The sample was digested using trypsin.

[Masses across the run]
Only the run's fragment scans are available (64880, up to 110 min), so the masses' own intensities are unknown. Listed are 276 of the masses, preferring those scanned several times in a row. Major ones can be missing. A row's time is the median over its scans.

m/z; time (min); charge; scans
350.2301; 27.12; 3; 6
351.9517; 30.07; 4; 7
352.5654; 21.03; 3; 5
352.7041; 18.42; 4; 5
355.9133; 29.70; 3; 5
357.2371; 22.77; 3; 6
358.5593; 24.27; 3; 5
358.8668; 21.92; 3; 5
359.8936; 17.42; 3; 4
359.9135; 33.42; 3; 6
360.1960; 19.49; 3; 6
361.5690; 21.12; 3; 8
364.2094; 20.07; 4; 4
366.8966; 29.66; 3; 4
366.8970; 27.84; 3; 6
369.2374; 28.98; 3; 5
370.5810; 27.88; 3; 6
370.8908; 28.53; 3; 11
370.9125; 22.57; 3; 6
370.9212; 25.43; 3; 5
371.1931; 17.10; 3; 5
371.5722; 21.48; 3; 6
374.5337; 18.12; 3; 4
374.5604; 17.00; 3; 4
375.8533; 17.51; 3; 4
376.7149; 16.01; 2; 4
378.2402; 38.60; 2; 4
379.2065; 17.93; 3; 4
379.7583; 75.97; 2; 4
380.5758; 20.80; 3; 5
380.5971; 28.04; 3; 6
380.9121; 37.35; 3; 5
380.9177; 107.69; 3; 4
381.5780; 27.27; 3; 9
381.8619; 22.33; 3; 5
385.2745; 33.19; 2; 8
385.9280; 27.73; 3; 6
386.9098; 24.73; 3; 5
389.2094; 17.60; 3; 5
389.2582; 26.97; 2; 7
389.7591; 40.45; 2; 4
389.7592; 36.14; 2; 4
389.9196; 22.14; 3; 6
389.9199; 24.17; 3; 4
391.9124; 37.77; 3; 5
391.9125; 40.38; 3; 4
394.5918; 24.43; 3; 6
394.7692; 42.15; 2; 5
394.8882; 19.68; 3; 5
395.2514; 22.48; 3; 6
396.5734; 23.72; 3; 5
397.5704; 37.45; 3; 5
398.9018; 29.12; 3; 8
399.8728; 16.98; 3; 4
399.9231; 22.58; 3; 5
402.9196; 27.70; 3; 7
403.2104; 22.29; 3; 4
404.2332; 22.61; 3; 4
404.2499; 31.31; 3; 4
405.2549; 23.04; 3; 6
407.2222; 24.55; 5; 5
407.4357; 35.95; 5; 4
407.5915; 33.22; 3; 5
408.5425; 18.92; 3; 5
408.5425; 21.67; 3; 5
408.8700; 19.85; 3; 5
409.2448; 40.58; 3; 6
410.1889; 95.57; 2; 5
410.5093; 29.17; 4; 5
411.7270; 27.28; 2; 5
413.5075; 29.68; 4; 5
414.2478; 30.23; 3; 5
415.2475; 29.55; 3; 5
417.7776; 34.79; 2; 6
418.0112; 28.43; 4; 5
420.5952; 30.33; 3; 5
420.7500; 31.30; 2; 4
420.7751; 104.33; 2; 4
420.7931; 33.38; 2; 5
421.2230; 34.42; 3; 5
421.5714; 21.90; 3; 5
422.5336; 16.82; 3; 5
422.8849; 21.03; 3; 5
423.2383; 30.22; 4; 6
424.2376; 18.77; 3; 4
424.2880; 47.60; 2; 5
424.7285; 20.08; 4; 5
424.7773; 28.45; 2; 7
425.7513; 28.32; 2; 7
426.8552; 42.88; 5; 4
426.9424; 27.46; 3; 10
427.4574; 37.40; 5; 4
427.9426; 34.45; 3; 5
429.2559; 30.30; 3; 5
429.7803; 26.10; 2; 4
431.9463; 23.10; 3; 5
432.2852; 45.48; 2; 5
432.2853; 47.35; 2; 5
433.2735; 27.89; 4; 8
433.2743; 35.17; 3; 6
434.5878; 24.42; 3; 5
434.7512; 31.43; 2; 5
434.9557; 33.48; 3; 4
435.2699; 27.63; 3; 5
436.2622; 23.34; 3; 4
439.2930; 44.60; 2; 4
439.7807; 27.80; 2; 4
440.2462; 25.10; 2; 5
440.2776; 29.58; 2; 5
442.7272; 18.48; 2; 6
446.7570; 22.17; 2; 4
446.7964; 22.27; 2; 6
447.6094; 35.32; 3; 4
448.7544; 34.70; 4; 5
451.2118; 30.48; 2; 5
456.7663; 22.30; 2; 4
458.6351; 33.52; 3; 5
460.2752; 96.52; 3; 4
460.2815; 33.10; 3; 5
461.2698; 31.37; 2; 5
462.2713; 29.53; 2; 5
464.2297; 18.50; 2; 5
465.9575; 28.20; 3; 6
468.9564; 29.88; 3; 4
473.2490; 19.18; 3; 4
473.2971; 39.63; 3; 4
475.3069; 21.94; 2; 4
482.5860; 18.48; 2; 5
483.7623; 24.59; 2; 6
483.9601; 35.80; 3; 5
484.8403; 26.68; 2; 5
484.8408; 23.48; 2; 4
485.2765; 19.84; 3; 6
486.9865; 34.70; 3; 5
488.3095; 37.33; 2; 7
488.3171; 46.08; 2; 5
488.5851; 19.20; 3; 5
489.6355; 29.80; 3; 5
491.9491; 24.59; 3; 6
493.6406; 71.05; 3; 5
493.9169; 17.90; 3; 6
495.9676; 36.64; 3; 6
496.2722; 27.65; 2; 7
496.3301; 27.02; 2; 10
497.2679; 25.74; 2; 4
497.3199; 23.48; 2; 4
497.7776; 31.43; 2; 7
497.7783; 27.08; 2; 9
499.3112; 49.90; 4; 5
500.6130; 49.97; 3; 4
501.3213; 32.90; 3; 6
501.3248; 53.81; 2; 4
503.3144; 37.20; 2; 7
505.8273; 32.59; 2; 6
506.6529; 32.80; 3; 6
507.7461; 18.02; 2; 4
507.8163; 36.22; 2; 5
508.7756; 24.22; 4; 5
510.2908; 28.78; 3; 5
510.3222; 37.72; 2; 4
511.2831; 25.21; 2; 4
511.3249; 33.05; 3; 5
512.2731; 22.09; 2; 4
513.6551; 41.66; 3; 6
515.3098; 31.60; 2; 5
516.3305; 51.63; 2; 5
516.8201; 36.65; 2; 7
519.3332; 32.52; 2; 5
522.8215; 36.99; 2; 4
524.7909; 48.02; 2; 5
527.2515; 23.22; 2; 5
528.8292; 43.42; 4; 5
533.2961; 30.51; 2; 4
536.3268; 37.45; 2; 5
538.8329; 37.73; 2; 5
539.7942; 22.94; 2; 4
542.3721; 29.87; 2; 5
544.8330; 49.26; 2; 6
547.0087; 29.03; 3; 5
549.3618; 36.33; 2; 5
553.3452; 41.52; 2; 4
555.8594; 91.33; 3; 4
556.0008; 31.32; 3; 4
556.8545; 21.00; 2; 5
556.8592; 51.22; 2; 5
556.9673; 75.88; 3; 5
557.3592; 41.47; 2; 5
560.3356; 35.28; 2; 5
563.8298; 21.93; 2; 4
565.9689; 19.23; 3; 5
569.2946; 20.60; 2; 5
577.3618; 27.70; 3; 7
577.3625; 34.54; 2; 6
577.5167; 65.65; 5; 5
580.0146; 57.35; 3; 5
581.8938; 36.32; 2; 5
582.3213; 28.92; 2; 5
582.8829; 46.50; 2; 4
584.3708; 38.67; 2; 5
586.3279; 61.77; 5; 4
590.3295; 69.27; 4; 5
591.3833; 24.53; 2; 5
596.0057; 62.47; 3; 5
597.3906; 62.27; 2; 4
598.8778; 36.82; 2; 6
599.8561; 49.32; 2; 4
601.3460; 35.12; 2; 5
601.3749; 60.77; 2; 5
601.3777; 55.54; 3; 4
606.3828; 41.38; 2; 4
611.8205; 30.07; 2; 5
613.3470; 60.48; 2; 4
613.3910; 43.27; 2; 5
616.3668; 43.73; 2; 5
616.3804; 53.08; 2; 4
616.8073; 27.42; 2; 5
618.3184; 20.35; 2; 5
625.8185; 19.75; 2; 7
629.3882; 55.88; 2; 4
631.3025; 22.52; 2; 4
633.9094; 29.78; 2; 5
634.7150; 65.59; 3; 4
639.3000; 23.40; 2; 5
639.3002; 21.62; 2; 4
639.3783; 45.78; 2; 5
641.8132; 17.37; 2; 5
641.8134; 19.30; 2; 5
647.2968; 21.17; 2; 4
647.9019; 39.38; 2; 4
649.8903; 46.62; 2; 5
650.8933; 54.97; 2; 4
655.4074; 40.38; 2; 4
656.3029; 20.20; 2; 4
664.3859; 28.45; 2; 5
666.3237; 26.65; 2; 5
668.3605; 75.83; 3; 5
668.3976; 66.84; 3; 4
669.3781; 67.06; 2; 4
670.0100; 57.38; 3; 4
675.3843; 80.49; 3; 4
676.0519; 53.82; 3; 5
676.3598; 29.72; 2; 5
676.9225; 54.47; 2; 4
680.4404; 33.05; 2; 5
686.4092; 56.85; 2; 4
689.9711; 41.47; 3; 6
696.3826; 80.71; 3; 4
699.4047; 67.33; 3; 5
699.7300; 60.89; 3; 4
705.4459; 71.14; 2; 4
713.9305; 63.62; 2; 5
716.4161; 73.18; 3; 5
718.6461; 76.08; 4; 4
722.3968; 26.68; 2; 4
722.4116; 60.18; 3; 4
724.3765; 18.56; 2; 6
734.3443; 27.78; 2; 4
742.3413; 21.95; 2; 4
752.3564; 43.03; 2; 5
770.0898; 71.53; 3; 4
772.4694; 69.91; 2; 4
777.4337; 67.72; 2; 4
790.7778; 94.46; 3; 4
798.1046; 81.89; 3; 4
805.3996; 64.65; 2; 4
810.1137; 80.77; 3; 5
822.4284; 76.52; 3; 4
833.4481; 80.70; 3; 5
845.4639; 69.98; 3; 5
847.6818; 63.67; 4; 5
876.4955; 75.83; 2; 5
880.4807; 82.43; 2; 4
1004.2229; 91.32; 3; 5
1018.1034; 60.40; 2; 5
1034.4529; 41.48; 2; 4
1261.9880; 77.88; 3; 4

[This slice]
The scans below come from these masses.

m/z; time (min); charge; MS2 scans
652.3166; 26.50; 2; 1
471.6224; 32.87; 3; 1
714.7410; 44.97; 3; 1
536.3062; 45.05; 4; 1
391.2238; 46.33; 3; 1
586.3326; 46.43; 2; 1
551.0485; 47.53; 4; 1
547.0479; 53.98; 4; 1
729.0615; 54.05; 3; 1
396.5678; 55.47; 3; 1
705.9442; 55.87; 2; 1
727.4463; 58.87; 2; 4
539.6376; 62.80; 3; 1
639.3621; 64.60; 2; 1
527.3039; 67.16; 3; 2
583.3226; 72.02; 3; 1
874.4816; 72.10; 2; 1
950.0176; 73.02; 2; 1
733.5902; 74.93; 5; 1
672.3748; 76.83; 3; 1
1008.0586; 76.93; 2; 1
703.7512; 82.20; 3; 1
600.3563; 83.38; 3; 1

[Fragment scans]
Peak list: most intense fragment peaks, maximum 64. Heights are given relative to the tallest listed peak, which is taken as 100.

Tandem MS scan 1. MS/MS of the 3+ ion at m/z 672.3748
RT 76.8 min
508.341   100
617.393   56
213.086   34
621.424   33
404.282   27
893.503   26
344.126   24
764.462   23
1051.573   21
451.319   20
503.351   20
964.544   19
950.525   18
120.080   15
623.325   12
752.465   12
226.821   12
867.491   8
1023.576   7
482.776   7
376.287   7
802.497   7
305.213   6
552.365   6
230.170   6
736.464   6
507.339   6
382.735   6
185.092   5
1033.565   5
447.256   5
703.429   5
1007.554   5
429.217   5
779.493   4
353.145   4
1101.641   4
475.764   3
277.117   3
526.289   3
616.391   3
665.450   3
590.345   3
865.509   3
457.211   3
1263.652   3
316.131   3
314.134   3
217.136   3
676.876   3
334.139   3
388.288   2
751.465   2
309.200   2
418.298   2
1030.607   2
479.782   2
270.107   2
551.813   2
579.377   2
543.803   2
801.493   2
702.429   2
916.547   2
Match: (+304.21)-VVNFEGTPDMIGK(+304.21)
Confidence: 99%
Next best: none found
Annotated peaks: 120.080 [immonium F], 185.092 [internal PD-CO], 213.086 [internal PD], 277.117 [internal FE], 305.213 [tag ion], 314.134 [internal TPD], 316.131 [internal FEG-H2O], 334.139 [internal FEG], 344.126 [internal PDM], 376.287 [a1], 404.282 [b1], 451.319 [y1], 457.211 [internal PDMI], 482.776 [y6++], 503.351 [b2], 508.341 [y2], 617.393 [b3], 621.424 [y3], 736.464 [a4], 752.465 [y4], 764.462 [b4], 865.509 [a5], 867.491 [y5], 893.503 [b5], 950.525 [b6], 964.544 [y6], 1023.576 [a7], 1033.565 [b7-H2O], 1051.573 [b7], 1263.652 [b9]
Probably mixed in: (+304.21)-LGDIVVEAHNITK(+304.21)/3 at m/z 673.07, with 552.365 [y2], 590.345 [b3], 665.450 [y3], 703.429 [b4], 779.493 [y4], 802.497 [b5], 916.547 [y5], 1030.607 [b7], 1101.641 [b8]

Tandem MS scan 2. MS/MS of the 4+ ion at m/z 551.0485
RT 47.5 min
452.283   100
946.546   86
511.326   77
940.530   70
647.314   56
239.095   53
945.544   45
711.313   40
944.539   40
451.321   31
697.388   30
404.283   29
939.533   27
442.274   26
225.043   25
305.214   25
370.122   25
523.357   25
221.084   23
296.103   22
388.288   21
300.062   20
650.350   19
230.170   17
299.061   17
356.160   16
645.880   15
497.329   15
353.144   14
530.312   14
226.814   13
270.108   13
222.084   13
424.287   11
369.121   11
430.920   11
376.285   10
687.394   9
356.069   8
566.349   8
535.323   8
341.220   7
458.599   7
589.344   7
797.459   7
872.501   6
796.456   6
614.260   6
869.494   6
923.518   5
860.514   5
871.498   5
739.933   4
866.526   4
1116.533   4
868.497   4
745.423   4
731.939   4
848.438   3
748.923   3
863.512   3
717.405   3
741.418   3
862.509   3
Match: (+304.21)-HFK(+304.21)PGDTVPEM(+15.99)YR
Confidence: 90%
Next best: none found
Annotated peaks: 305.214 [tag ion], 341.220 [b3+++], 356.160 [y5++], 430.920 [b6+++], 442.274 [b1], 511.326 [b3++], 589.344 [b2], 614.260 [y4], 645.880 [b6++], 647.314 [y5-CH4SO], 687.394 [b7-H2O++], 711.313 [y5], 1116.533 [y10-CH4SO]

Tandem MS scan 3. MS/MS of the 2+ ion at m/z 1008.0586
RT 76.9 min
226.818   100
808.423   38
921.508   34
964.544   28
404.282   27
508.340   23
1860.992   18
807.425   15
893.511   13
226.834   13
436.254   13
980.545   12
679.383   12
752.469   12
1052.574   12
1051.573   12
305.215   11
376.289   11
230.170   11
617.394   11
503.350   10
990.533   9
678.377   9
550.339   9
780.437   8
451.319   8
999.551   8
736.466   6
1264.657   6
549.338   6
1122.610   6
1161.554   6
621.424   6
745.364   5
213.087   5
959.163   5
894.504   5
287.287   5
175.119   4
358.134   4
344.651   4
The same neutral mass as scan 1, in a different charge state and at about the same time. Shared peaks include that scan's b3, b5, b7, y1, y2, y3, y4 and y6.
Match: (+304.21)-VVNFEGTPDMIGK(+304.21)
Confidence: 99%
Next best: none found
Annotated peaks: 305.215 [tag ion], 376.289 [a1], 404.282 [b1], 451.319 [y1], 503.350 [b2], 508.340 [y2], 617.394 [b3], 621.424 [y3], 752.469 [y4], 893.511 [b5], 964.544 [y6], 999.551 [parent-NH3++], 1051.573 [b7], 1052.574 [b7 isotope], 1122.610 [y8]

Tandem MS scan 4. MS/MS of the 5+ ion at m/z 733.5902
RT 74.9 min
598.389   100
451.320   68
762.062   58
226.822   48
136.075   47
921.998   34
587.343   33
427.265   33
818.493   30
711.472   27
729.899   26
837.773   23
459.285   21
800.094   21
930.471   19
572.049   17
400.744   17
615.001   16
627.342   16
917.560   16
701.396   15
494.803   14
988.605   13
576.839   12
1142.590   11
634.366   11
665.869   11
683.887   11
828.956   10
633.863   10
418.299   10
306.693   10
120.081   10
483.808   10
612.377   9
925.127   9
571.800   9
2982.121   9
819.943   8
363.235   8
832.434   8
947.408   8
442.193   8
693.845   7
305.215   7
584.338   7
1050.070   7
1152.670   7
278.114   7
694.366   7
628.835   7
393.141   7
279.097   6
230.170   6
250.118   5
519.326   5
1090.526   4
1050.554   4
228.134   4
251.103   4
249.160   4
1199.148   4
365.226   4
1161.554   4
Match: (+304.21)-IGHLQIADNPHRGEPGTGEINYDYLFK(+304.21) at M+1
Confidence: 98%
Next best: none found
Annotated peaks: 120.081 [immonium F], 136.075 [immonium Y], 228.134 [internal IN], 250.118 [internal NY-CO], 251.103 [internal YD-CO], 278.114 [internal NY], 279.097 [internal YD], 305.215 [tag ion], 306.693 [b3++], 363.235 [b4++], 393.141 [internal NYD], 418.299 [b1], 427.265 [b5++], 442.193 [internal PGTGE], 451.320 [y1], 483.808 [b6++], 519.326 [b7++], 576.839 [b8++], 598.389 [y2], 612.377 [b3], 615.001 [b14+++], 633.863 [b9++], 634.366 [b9++ isotope], 711.472 [y3], 762.062 [b19+++], 837.773 [b21+++], 921.998 [b14++], 930.471 [b23+++], 1142.590 [b19++], 1152.670 [b8]

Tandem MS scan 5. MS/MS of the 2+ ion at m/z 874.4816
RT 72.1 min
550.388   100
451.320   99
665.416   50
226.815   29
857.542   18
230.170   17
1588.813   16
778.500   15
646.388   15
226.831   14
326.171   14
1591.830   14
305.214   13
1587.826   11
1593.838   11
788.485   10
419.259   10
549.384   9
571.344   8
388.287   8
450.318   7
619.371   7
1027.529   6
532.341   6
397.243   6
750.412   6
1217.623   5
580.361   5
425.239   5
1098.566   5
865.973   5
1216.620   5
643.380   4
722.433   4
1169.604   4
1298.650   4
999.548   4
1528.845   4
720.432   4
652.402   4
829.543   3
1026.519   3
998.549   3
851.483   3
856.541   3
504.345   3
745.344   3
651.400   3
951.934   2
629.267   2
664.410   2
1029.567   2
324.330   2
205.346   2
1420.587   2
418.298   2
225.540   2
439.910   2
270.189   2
Match: (+304.21)-NLSMFEAAEK(+304.21)
Confidence: 99%
Next best: none found
Annotated peaks: 305.214 [tag ion], 419.259 [b1], 451.320 [y1], 504.345 [a2], 532.341 [b2], 580.361 [y2], 619.371 [b3], 651.400 [y3], 722.433 [y4], 750.412 [b4], 851.483 [y5], 865.973 [parent-NH3++], 998.549 [y6], 1026.519 [b6], 1216.620 [y8], 1217.623 [y8 isotope]

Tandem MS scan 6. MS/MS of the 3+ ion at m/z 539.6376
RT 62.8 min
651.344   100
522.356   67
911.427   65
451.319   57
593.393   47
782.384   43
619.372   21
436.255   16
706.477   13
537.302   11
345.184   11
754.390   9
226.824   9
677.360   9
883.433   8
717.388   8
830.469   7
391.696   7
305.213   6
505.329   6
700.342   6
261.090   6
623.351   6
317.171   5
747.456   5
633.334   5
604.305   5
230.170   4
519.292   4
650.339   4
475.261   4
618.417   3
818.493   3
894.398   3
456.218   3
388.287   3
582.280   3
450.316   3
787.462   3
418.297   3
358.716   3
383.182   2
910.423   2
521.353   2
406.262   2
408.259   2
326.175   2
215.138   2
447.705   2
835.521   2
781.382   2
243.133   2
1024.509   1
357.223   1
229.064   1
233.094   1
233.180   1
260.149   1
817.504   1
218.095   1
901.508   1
Match: (+304.21)-MTNMELAAK(+304.21)
Confidence: 99%
Next best: none found
Annotated peaks: 215.138 [internal EL-CO], 233.094 [internal ME-CO], 243.133 [internal EL], 261.090 [internal ME], 305.213 [tag ion], 408.259 [a1], 436.255 [b1], 451.319 [y1], 505.329 [y2-NH3], 519.292 [b2-H2O], 522.356 [y2], 537.302 [b2], 593.393 [y3], 623.351 [a3], 633.334 [b3-H2O], 651.344 [b3], 706.477 [y4], 754.390 [a4], 782.384 [b4], 817.504 [y5-H2O], 818.493 [y5-NH3], 835.521 [y5], 883.433 [a5], 894.398 [b5-NH3], 911.427 [b5], 1024.509 [b6]
Probably mixed in: (+304.21)-LSNPALLETAQR/3 at m/z 539.65, with 475.261 [y4], 604.305 [y5], 619.372 [b3], 717.388 [y6], 787.462 [b5], 830.469 [y7], 901.508 [y8]

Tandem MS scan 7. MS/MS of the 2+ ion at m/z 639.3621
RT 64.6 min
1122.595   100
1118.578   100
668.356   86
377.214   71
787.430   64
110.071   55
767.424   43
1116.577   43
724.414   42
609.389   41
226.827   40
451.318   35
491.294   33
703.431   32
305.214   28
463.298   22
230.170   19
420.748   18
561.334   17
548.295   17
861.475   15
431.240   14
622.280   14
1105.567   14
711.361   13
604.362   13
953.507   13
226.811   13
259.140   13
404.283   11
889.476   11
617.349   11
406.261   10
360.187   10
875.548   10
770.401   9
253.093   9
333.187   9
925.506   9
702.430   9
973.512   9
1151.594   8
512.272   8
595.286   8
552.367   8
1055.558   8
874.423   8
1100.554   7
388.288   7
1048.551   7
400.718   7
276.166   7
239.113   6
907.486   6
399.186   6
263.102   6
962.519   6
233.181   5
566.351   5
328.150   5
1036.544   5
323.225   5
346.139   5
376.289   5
Match: (+304.21)-WPETALTR
Confidence: 90%
Next best: none found
Annotated peaks: 259.140 [y2-NH3], 276.166 [y2], 305.214 [tag ion], 463.298 [a1], 491.294 [b1], 561.334 [y5], 770.401 [y7-NH3], 787.430 [y7], 861.475 [a5], 889.476 [b5]

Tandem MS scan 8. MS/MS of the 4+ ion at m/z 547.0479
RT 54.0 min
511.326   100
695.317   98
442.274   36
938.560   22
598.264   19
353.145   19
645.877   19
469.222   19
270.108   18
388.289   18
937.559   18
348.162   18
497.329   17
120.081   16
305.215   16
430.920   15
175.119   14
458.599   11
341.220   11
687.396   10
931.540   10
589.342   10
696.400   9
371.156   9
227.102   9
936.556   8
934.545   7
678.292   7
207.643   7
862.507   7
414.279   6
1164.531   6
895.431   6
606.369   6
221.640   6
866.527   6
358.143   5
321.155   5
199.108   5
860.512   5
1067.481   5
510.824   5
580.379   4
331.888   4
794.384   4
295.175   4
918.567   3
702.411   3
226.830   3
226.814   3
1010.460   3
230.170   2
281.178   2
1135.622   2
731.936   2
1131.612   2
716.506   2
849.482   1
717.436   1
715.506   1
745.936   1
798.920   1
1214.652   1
Relative to scan 2, the neutral mass is about 16.00 Da lighter. Recurring here: that scan's b1, b2, b3++, b3+++, b6++ and b6+++. Moved by the same mass, divided by the ion's charge: that scan's y4 to 598.264, y5 to 695.317, y5++ to 348.162.
Match: (+304.21)-HFK(+304.21)PGDTVPEMYR
Confidence: 99%
Next best: none found
Annotated peaks: 120.081 [immonium F], 175.119 [y1], 199.108 [internal PE-CO], 221.640 [b1++], 227.102 [internal PE], 270.108 [internal PGD], 295.175 [b2++], 305.215 [tag ion], 321.155 [y2-NH3], 341.220 [b3+++], 348.162 [y5++], 358.143 [internal PEM], 371.156 [internal PGDT], 414.279 [a1], 430.920 [b6+++], 442.274 [b1], 469.222 [y3], 511.326 [b3++], 580.379 [internal FK(+304.21)], 589.342 [b2], 598.264 [y4], 645.877 [b6++], 678.292 [y5-NH3], 687.396 [b7-H2O++], 695.317 [y5], 696.400 [b7++], 702.411 [internal K(+304.21)PGD], 745.936 [b8++], 794.384 [y6], 798.920 [y11++], 895.431 [y7], 1010.460 [y8], 1067.481 [y9], 1164.531 [y10]

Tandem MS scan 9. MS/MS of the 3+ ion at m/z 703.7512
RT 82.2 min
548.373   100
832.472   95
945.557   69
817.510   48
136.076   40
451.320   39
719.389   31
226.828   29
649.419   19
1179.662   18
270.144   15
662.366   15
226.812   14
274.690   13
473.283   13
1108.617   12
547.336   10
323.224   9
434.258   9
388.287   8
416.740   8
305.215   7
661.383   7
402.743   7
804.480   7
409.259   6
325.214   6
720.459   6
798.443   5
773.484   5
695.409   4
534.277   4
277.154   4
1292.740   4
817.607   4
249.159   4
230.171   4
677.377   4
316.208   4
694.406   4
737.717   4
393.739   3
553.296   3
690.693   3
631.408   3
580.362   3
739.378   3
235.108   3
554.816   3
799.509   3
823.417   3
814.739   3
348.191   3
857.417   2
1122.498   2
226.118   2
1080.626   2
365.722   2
Match: unknown

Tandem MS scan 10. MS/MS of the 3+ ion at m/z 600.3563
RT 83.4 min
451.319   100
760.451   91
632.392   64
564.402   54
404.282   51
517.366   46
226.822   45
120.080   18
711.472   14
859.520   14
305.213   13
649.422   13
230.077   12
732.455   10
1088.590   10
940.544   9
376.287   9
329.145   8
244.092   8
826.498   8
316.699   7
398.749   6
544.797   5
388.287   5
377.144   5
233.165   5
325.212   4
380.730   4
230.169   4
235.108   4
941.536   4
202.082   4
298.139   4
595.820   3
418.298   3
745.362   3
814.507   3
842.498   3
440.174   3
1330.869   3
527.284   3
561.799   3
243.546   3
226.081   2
Match: (+304.21)-VIDQVNDFLK(+304.21)
Confidence: 99%
Next best: none found
Annotated peaks: 120.080 [immonium F], 202.082 [internal ND-CO], 230.077 [internal ND], 244.092 [internal DQ], 305.213 [tag ion], 329.145 [internal VND], 376.287 [a1], 377.144 [internal NDF], 404.282 [b1], 451.319 [y1], 517.366 [b2], 564.402 [y2], 632.392 [b3], 711.472 [y3], 732.455 [a4], 760.451 [b4], 826.498 [y4], 842.498 [b5-NH3], 859.520 [b5], 940.544 [y5], 1088.590 [b7]

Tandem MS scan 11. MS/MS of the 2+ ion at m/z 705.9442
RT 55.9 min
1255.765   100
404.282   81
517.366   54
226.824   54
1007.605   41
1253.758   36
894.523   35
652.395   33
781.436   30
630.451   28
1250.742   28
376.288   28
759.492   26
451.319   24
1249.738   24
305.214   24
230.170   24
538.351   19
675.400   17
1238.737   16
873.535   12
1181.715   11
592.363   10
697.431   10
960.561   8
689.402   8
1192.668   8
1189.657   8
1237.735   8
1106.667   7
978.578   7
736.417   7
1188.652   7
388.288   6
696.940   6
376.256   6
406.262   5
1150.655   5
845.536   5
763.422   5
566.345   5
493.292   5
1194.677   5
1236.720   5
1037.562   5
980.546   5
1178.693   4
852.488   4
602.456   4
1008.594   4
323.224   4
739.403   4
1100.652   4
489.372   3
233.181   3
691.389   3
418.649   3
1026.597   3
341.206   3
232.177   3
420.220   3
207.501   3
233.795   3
Match: (+304.21)-VIIENSK(+304.21)
Confidence: 99%
Next best: none found
Annotated peaks: 305.214 [tag ion], 376.288 [a1], 404.282 [b1], 451.319 [y1], 489.372 [a2], 517.366 [b2], 538.351 [y2], 602.456 [a3], 630.451 [b3], 652.395 [y3], 696.940 [parent-H2O++], 697.431 [parent-NH3++], 759.492 [b4], 763.422 [y4-H2O], 781.436 [y4], 845.536 [a5], 873.535 [b5], 894.523 [y5], 960.561 [b6], 1007.605 [y6]

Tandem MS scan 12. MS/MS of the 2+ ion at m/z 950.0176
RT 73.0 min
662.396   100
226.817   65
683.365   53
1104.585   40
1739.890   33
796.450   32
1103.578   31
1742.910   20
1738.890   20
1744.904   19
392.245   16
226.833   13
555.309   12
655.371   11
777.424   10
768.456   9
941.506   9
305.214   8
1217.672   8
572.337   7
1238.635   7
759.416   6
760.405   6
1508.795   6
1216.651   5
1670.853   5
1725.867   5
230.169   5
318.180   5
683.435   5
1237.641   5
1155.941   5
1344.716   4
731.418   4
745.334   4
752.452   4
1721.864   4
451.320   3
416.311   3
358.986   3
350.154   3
Match: (+304.21)-SYQIPAGTN(+0.98)GLFVAR
Confidence: 85%
Next best: none of these - 15%
Annotated peaks: 305.214 [tag ion], 318.180 [internal GLF], 392.245 [b1], 555.309 [b2], 655.371 [a3], 662.396 [y6], 683.365 [b3], 760.405 [y7-NH3], 768.456 [a4], 777.424 [y7], 796.450 [b4], 941.506 [parent-NH3++], 1103.578 [y11], 1104.585 [b8-H2O], 1216.651 [y12], 1237.641 [b9], 1238.635 [b9 isotope], 1344.716 [y13]

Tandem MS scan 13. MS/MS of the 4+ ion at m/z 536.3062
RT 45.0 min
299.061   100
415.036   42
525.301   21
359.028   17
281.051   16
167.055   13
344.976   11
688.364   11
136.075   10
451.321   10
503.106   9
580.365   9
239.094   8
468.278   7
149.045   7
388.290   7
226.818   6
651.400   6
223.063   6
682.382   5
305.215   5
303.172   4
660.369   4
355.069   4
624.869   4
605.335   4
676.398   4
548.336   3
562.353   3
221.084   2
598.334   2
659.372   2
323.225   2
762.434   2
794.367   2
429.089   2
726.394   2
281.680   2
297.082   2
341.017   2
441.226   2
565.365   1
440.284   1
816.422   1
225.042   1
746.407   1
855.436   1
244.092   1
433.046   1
Match: (+304.21)-YGYQK(+304.21)DQAEK(+304.21)
Confidence: 99%
Next best: none found
Annotated peaks: 136.075 [immonium Y], 281.680 [y2-H2O++], 305.215 [tag ion], 440.284 [a1], 451.321 [y1], 468.278 [b1], 525.301 [b2], 562.353 [y2-H2O], 580.365 [y2], 624.869 [b5++], 651.400 [y3], 660.369 [a3], 676.398 [internal QK(+304.21)D], 682.382 [b6++], 688.364 [b3], 746.407 [b7++], 762.434 [y4-NH3], 816.422 [b4]

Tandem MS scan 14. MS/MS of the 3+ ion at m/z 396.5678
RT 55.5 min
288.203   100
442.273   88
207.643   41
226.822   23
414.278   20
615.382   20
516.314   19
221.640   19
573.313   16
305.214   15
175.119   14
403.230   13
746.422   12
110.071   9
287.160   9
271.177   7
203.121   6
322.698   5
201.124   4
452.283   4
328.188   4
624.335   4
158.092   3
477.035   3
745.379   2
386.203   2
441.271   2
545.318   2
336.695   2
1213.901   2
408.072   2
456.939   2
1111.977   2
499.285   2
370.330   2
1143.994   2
Match: (+304.21)-HMVIDLR
Confidence: 99%
Next best: none found
Annotated peaks: 110.071 [immonium H], 158.092 [y1-NH3], 175.119 [y1], 221.640 [b1++], 271.177 [y2-NH3], 287.160 [b2++], 288.203 [y2], 305.214 [tag ion], 328.188 [internal VID], 336.695 [b3++], 386.203 [y3-NH3], 403.230 [y3], 414.278 [a1], 441.271 [internal VIDL], 442.273 [b1], 499.285 [y4-NH3], 516.314 [y4], 545.318 [a2], 573.313 [b2], 615.382 [y5], 746.422 [y6]

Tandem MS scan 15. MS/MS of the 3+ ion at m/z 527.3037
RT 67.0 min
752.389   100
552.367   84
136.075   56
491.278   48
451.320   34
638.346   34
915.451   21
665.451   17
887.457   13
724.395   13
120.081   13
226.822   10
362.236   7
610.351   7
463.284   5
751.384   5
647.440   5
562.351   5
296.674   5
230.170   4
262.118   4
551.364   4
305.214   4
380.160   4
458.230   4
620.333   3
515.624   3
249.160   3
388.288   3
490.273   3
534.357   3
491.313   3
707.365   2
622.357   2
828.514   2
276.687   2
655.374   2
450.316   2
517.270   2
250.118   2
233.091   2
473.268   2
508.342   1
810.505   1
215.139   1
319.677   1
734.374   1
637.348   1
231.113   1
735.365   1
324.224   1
Match: (+304.21)-GEFNYLTK(+304.21)
Confidence: 99%
Next best: none found
Annotated peaks: 120.081 [immonium F], 136.075 [immonium Y], 215.139 [internal LT], 262.118 [internal FN], 276.687 [y2++], 305.214 [tag ion], 324.224 [y3-H2O++], 362.236 [b1], 451.320 [y1], 463.284 [a2], 473.268 [b2-H2O], 491.278 [b2], 534.357 [y2-H2O], 552.367 [y2], 610.351 [a3], 620.333 [b3-H2O], 638.346 [b3], 647.440 [y3-H2O], 665.451 [y3], 724.395 [a4], 734.374 [b4-H2O], 735.365 [b4-NH3], 752.389 [b4], 810.505 [y4-H2O], 828.514 [y4], 887.457 [a5], 915.451 [b5]

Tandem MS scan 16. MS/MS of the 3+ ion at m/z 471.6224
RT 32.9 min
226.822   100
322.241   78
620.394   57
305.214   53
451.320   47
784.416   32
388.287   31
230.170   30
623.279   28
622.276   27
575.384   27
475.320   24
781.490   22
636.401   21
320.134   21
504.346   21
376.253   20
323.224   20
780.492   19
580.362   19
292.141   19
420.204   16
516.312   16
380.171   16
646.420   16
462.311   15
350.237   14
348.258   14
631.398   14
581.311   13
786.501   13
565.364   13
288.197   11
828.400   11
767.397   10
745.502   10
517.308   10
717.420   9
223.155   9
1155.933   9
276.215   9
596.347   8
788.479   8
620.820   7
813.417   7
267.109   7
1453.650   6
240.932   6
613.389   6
Match: K(+304.21)AAAMANK(+304.21)
Confidence: 90%
Next best: none found
Annotated peaks: 288.197 [b3++], 305.214 [tag ion], 451.320 [y1], 504.346 [b2], 565.364 [y2], 575.384 [b3], 636.401 [y3], 646.420 [b4]

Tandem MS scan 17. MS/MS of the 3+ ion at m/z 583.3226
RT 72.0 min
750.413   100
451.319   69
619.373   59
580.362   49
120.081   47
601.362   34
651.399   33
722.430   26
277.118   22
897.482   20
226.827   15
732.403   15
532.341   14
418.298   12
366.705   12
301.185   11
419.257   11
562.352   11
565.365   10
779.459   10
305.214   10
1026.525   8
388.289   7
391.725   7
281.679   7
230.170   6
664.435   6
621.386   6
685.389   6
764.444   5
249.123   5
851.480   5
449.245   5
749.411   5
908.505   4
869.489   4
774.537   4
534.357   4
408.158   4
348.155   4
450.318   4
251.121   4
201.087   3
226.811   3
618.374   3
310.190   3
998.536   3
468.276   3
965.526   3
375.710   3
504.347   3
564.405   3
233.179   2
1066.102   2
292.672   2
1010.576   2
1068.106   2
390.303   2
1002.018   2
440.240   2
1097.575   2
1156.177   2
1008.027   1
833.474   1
Same neutral mass as scan 5, at another charge and at about the same time. Recurring here: scan 5's b3, b4, b6, y1, y2, y3, y4 and y5.
Match: (+304.21)-NLSMFEAAEK(+304.21)
Confidence: 99%
Next best: none found
Annotated peaks: 120.081 [immonium F], 201.087 [internal EA], 249.123 [internal FE-CO], 277.118 [internal FE], 281.679 [y2-H2O++], 305.214 [tag ion], 348.155 [internal FEA], 408.158 [internal MFE], 419.257 [b1], 451.319 [y1], 504.347 [a2], 532.341 [b2], 562.352 [y2-H2O], 580.362 [y2], 601.362 [b3-H2O], 619.373 [b3], 651.399 [y3], 722.430 [y4], 732.403 [b4-H2O], 750.413 [b4], 833.474 [y5-H2O], 851.480 [y5], 869.489 [a5], 897.482 [b5], 1026.525 [b6]
Probably mixed in: (+304.21)-IFVDEGPSM(+15.99)K(+304.21)/3 at m/z 582.99, with 565.365 [b2], 664.435 [b3], 685.389 [y3], 779.459 [b4], 908.505 [b5], 965.526 [b6]

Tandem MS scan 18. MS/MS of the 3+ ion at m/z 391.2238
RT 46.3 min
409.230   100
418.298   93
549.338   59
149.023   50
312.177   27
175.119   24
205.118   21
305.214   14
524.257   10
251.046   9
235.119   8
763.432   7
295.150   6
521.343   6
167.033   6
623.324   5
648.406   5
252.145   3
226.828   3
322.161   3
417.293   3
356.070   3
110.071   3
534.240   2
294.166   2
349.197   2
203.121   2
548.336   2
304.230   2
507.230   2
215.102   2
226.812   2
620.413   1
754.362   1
Match: (+304.21)-LMVDPHR
Confidence: 99%
Next best: none found
Annotated peaks: 110.071 [immonium H], 175.119 [y1], 205.118 [y3++], 215.102 [internal VD], 235.119 [internal PH], 294.166 [y2-H2O], 295.150 [y2-NH3], 305.214 [tag ion], 312.177 [y2], 409.230 [y3], 418.298 [b1], 507.230 [y4-NH3], 521.343 [a2], 524.257 [y4], 549.338 [b2], 620.413 [a3], 623.324 [y5], 648.406 [b3], 754.362 [y6], 763.432 [b4]

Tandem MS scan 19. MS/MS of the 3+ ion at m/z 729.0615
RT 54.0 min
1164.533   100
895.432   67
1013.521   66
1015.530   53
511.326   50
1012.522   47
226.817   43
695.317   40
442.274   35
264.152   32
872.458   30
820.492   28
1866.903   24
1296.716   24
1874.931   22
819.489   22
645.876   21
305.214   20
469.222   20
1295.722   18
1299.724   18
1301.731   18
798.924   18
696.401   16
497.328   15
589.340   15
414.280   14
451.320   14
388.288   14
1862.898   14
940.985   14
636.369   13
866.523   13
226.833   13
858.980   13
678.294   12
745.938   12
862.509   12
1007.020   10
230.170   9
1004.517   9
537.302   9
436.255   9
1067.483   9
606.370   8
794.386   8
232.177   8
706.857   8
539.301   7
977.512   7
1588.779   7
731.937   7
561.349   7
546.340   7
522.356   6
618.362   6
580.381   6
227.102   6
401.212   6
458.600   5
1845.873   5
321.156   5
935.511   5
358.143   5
Same neutral mass as scan 8, in a different charge state and at about the same time. The peaks in common include scan 8's b8++, y3, y5, y6, y7, y9, y10 and y11++.
Match: (+304.21)-HFK(+304.21)PGDTVPEMYR
Confidence: 99%
Next best: none found
Annotated peaks: 227.102 [internal PE], 305.214 [tag ion], 321.156 [y2-NH3], 358.143 [internal PEM], 414.280 [a1], 442.274 [b1], 469.222 [y3], 511.326 [b3++], 561.349 [a2], 580.381 [internal FK(+304.21)], 589.340 [b2], 645.876 [b6++], 678.294 [y5-NH3], 695.317 [y5], 696.401 [b7++], 745.938 [b8++], 794.386 [y6], 798.924 [y11++], 858.980 [b10++], 872.458 [y12++], 895.432 [y7], 1067.483 [y9], 1164.533 [y10]

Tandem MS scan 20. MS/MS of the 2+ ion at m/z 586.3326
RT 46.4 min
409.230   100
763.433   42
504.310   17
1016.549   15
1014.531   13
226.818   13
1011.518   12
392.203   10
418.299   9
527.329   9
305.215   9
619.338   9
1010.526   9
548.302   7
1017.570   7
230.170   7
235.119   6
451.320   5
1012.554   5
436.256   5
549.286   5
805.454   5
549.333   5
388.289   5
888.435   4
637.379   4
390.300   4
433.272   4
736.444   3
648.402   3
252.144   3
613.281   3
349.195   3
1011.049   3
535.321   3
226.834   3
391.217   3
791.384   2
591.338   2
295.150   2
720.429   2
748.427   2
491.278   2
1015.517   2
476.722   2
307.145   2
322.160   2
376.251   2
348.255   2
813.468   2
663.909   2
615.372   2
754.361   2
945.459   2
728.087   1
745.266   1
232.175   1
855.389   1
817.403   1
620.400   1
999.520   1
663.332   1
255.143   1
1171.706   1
The same neutral mass as scan 18, in a different charge state and at about the same time. Recurring here: scan 18's b1, b2, b3, b4, y3 and y6.
Match: (+304.21)-LMVDPHR
Confidence: 65%
Next best: none of these - 35%
Annotated peaks: 235.119 [internal PH], 295.150 [y2-NH3], 305.215 [tag ion], 390.300 [a1], 391.217 [y3-H2O], 392.203 [y3-NH3], 409.230 [y3], 418.299 [b1], 549.333 [b2], 648.402 [b3], 754.361 [y6], 763.433 [b4]

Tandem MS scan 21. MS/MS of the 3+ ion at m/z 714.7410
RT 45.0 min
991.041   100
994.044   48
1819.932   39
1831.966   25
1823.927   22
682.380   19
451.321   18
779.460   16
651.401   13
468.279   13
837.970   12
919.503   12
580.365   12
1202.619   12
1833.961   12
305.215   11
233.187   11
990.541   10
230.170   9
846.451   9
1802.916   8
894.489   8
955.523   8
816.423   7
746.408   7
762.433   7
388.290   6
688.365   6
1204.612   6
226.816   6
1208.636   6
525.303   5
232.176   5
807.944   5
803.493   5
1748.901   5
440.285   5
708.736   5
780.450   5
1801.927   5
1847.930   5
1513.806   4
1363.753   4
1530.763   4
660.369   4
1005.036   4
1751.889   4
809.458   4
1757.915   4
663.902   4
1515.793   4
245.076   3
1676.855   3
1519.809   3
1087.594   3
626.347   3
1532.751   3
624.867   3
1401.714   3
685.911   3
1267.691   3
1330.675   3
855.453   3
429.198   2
The same neutral mass as scan 13, at another charge and at about the same time. Recurring here: scan 13's b3, b4, b5++, b6++, b7++, y1, y2 and y3.
Match: (+304.21)-YGYQK(+304.21)DQAEK(+304.21)
Confidence: 99%
Next best: none found
Annotated peaks: 305.215 [tag ion], 440.285 [a1], 451.321 [y1], 468.279 [b1], 525.303 [b2], 580.365 [y2], 624.867 [b5++], 651.401 [y3], 660.369 [a3], 663.902 [y6++], 682.380 [b6++], 688.365 [b3], 708.736 [parent-H2O+++], 746.408 [b7++], 762.433 [y4-NH3], 779.460 [y4], 809.458 [y8++], 816.423 [b4], 837.970 [y9++], 846.451 [b9++], 894.489 [y5], 1363.753 [b6]

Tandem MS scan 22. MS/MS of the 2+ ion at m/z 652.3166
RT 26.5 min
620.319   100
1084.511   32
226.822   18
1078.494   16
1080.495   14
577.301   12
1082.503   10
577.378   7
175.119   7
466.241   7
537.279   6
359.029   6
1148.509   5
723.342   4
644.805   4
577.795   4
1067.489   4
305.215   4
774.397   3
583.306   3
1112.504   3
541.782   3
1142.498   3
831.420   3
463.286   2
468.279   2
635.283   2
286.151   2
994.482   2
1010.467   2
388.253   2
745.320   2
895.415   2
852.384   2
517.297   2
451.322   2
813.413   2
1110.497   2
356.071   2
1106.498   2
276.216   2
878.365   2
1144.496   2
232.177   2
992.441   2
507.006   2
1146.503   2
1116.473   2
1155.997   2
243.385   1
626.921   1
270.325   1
Match: (+304.21)-M(+15.99)EQEGYAR
Confidence: 90%
Next best: none found
Annotated peaks: 175.119 [y1], 305.215 [tag ion], 466.241 [y4], 517.297 [b2-CH4SO], 620.319 [parent-CH4SO++], 723.342 [y6], 774.397 [b4-CH4SO], 831.420 [b5-CH4SO], 852.384 [y7], 895.415 [b5], 994.482 [b6-CH4SO]

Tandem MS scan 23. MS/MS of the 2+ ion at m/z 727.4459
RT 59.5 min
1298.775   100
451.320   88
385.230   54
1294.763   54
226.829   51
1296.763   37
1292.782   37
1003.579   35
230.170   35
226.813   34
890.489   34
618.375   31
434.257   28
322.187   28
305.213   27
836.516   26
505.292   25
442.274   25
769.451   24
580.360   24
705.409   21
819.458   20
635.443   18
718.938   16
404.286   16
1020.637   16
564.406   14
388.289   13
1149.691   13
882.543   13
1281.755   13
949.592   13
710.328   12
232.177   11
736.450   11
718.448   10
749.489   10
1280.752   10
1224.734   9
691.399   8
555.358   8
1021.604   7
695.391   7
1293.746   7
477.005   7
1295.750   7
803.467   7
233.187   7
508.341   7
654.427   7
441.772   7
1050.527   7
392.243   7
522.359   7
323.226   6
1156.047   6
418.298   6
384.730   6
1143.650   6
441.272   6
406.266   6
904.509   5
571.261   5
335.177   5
Match: (+304.21)-EALSNALK(+304.21)
Confidence: 99%
Next best: none found
Annotated peaks: 305.213 [tag ion], 406.266 [a1], 434.257 [b1], 451.320 [y1], 505.292 [b2], 564.406 [y2], 618.375 [b3], 635.443 [y3], 705.409 [b4], 718.448 [parent-H2O++], 718.938 [parent-NH3++], 749.489 [y4], 819.458 [b5], 836.516 [y5], 890.489 [b6], 949.592 [y6], 1003.579 [b7], 1020.637 [y7]

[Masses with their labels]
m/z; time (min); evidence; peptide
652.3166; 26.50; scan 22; (+304.21)-M(+15.99)EQEGYAR
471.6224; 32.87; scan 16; K(+304.21)AAAMANK(+304.21)
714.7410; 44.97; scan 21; (+304.21)-YGYQK(+304.21)DQAEK(+304.21)
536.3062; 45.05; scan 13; (+304.21)-YGYQK(+304.21)DQAEK(+304.21)
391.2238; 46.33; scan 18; (+304.21)-LMVDPHR
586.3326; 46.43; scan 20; (+304.21)-LMVDPHR (uncertain)
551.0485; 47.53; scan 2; (+304.21)-HFK(+304.21)PGDTVPEM(+15.99)YR
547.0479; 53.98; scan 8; (+304.21)-HFK(+304.21)PGDTVPEMYR
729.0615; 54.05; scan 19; (+304.21)-HFK(+304.21)PGDTVPEMYR
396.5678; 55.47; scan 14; (+304.21)-HMVIDLR
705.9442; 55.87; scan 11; (+304.21)-VIIENSK(+304.21)
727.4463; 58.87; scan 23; (+304.21)-EALSNALK(+304.21)
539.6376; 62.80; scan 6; (+304.21)-MTNMELAAK(+304.21)
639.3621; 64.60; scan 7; (+304.21)-WPETALTR
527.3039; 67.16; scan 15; (+304.21)-GEFNYLTK(+304.21)
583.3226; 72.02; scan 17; (+304.21)-NLSMFEAAEK(+304.21)
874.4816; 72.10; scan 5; (+304.21)-NLSMFEAAEK(+304.21)
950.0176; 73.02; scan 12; (+304.21)-SYQIPAGTN(+0.98)GLFVAR
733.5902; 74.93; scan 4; (+304.21)-IGHLQIADNPHRGEPGTGEINYDYLFK(+304.21) at M+1
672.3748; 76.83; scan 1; (+304.21)-VVNFEGTPDMIGK(+304.21)
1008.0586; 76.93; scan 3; (+304.21)-VVNFEGTPDMIGK(+304.21)
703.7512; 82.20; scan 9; no label
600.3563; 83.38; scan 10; (+304.21)-VIDQVNDFLK(+304.21)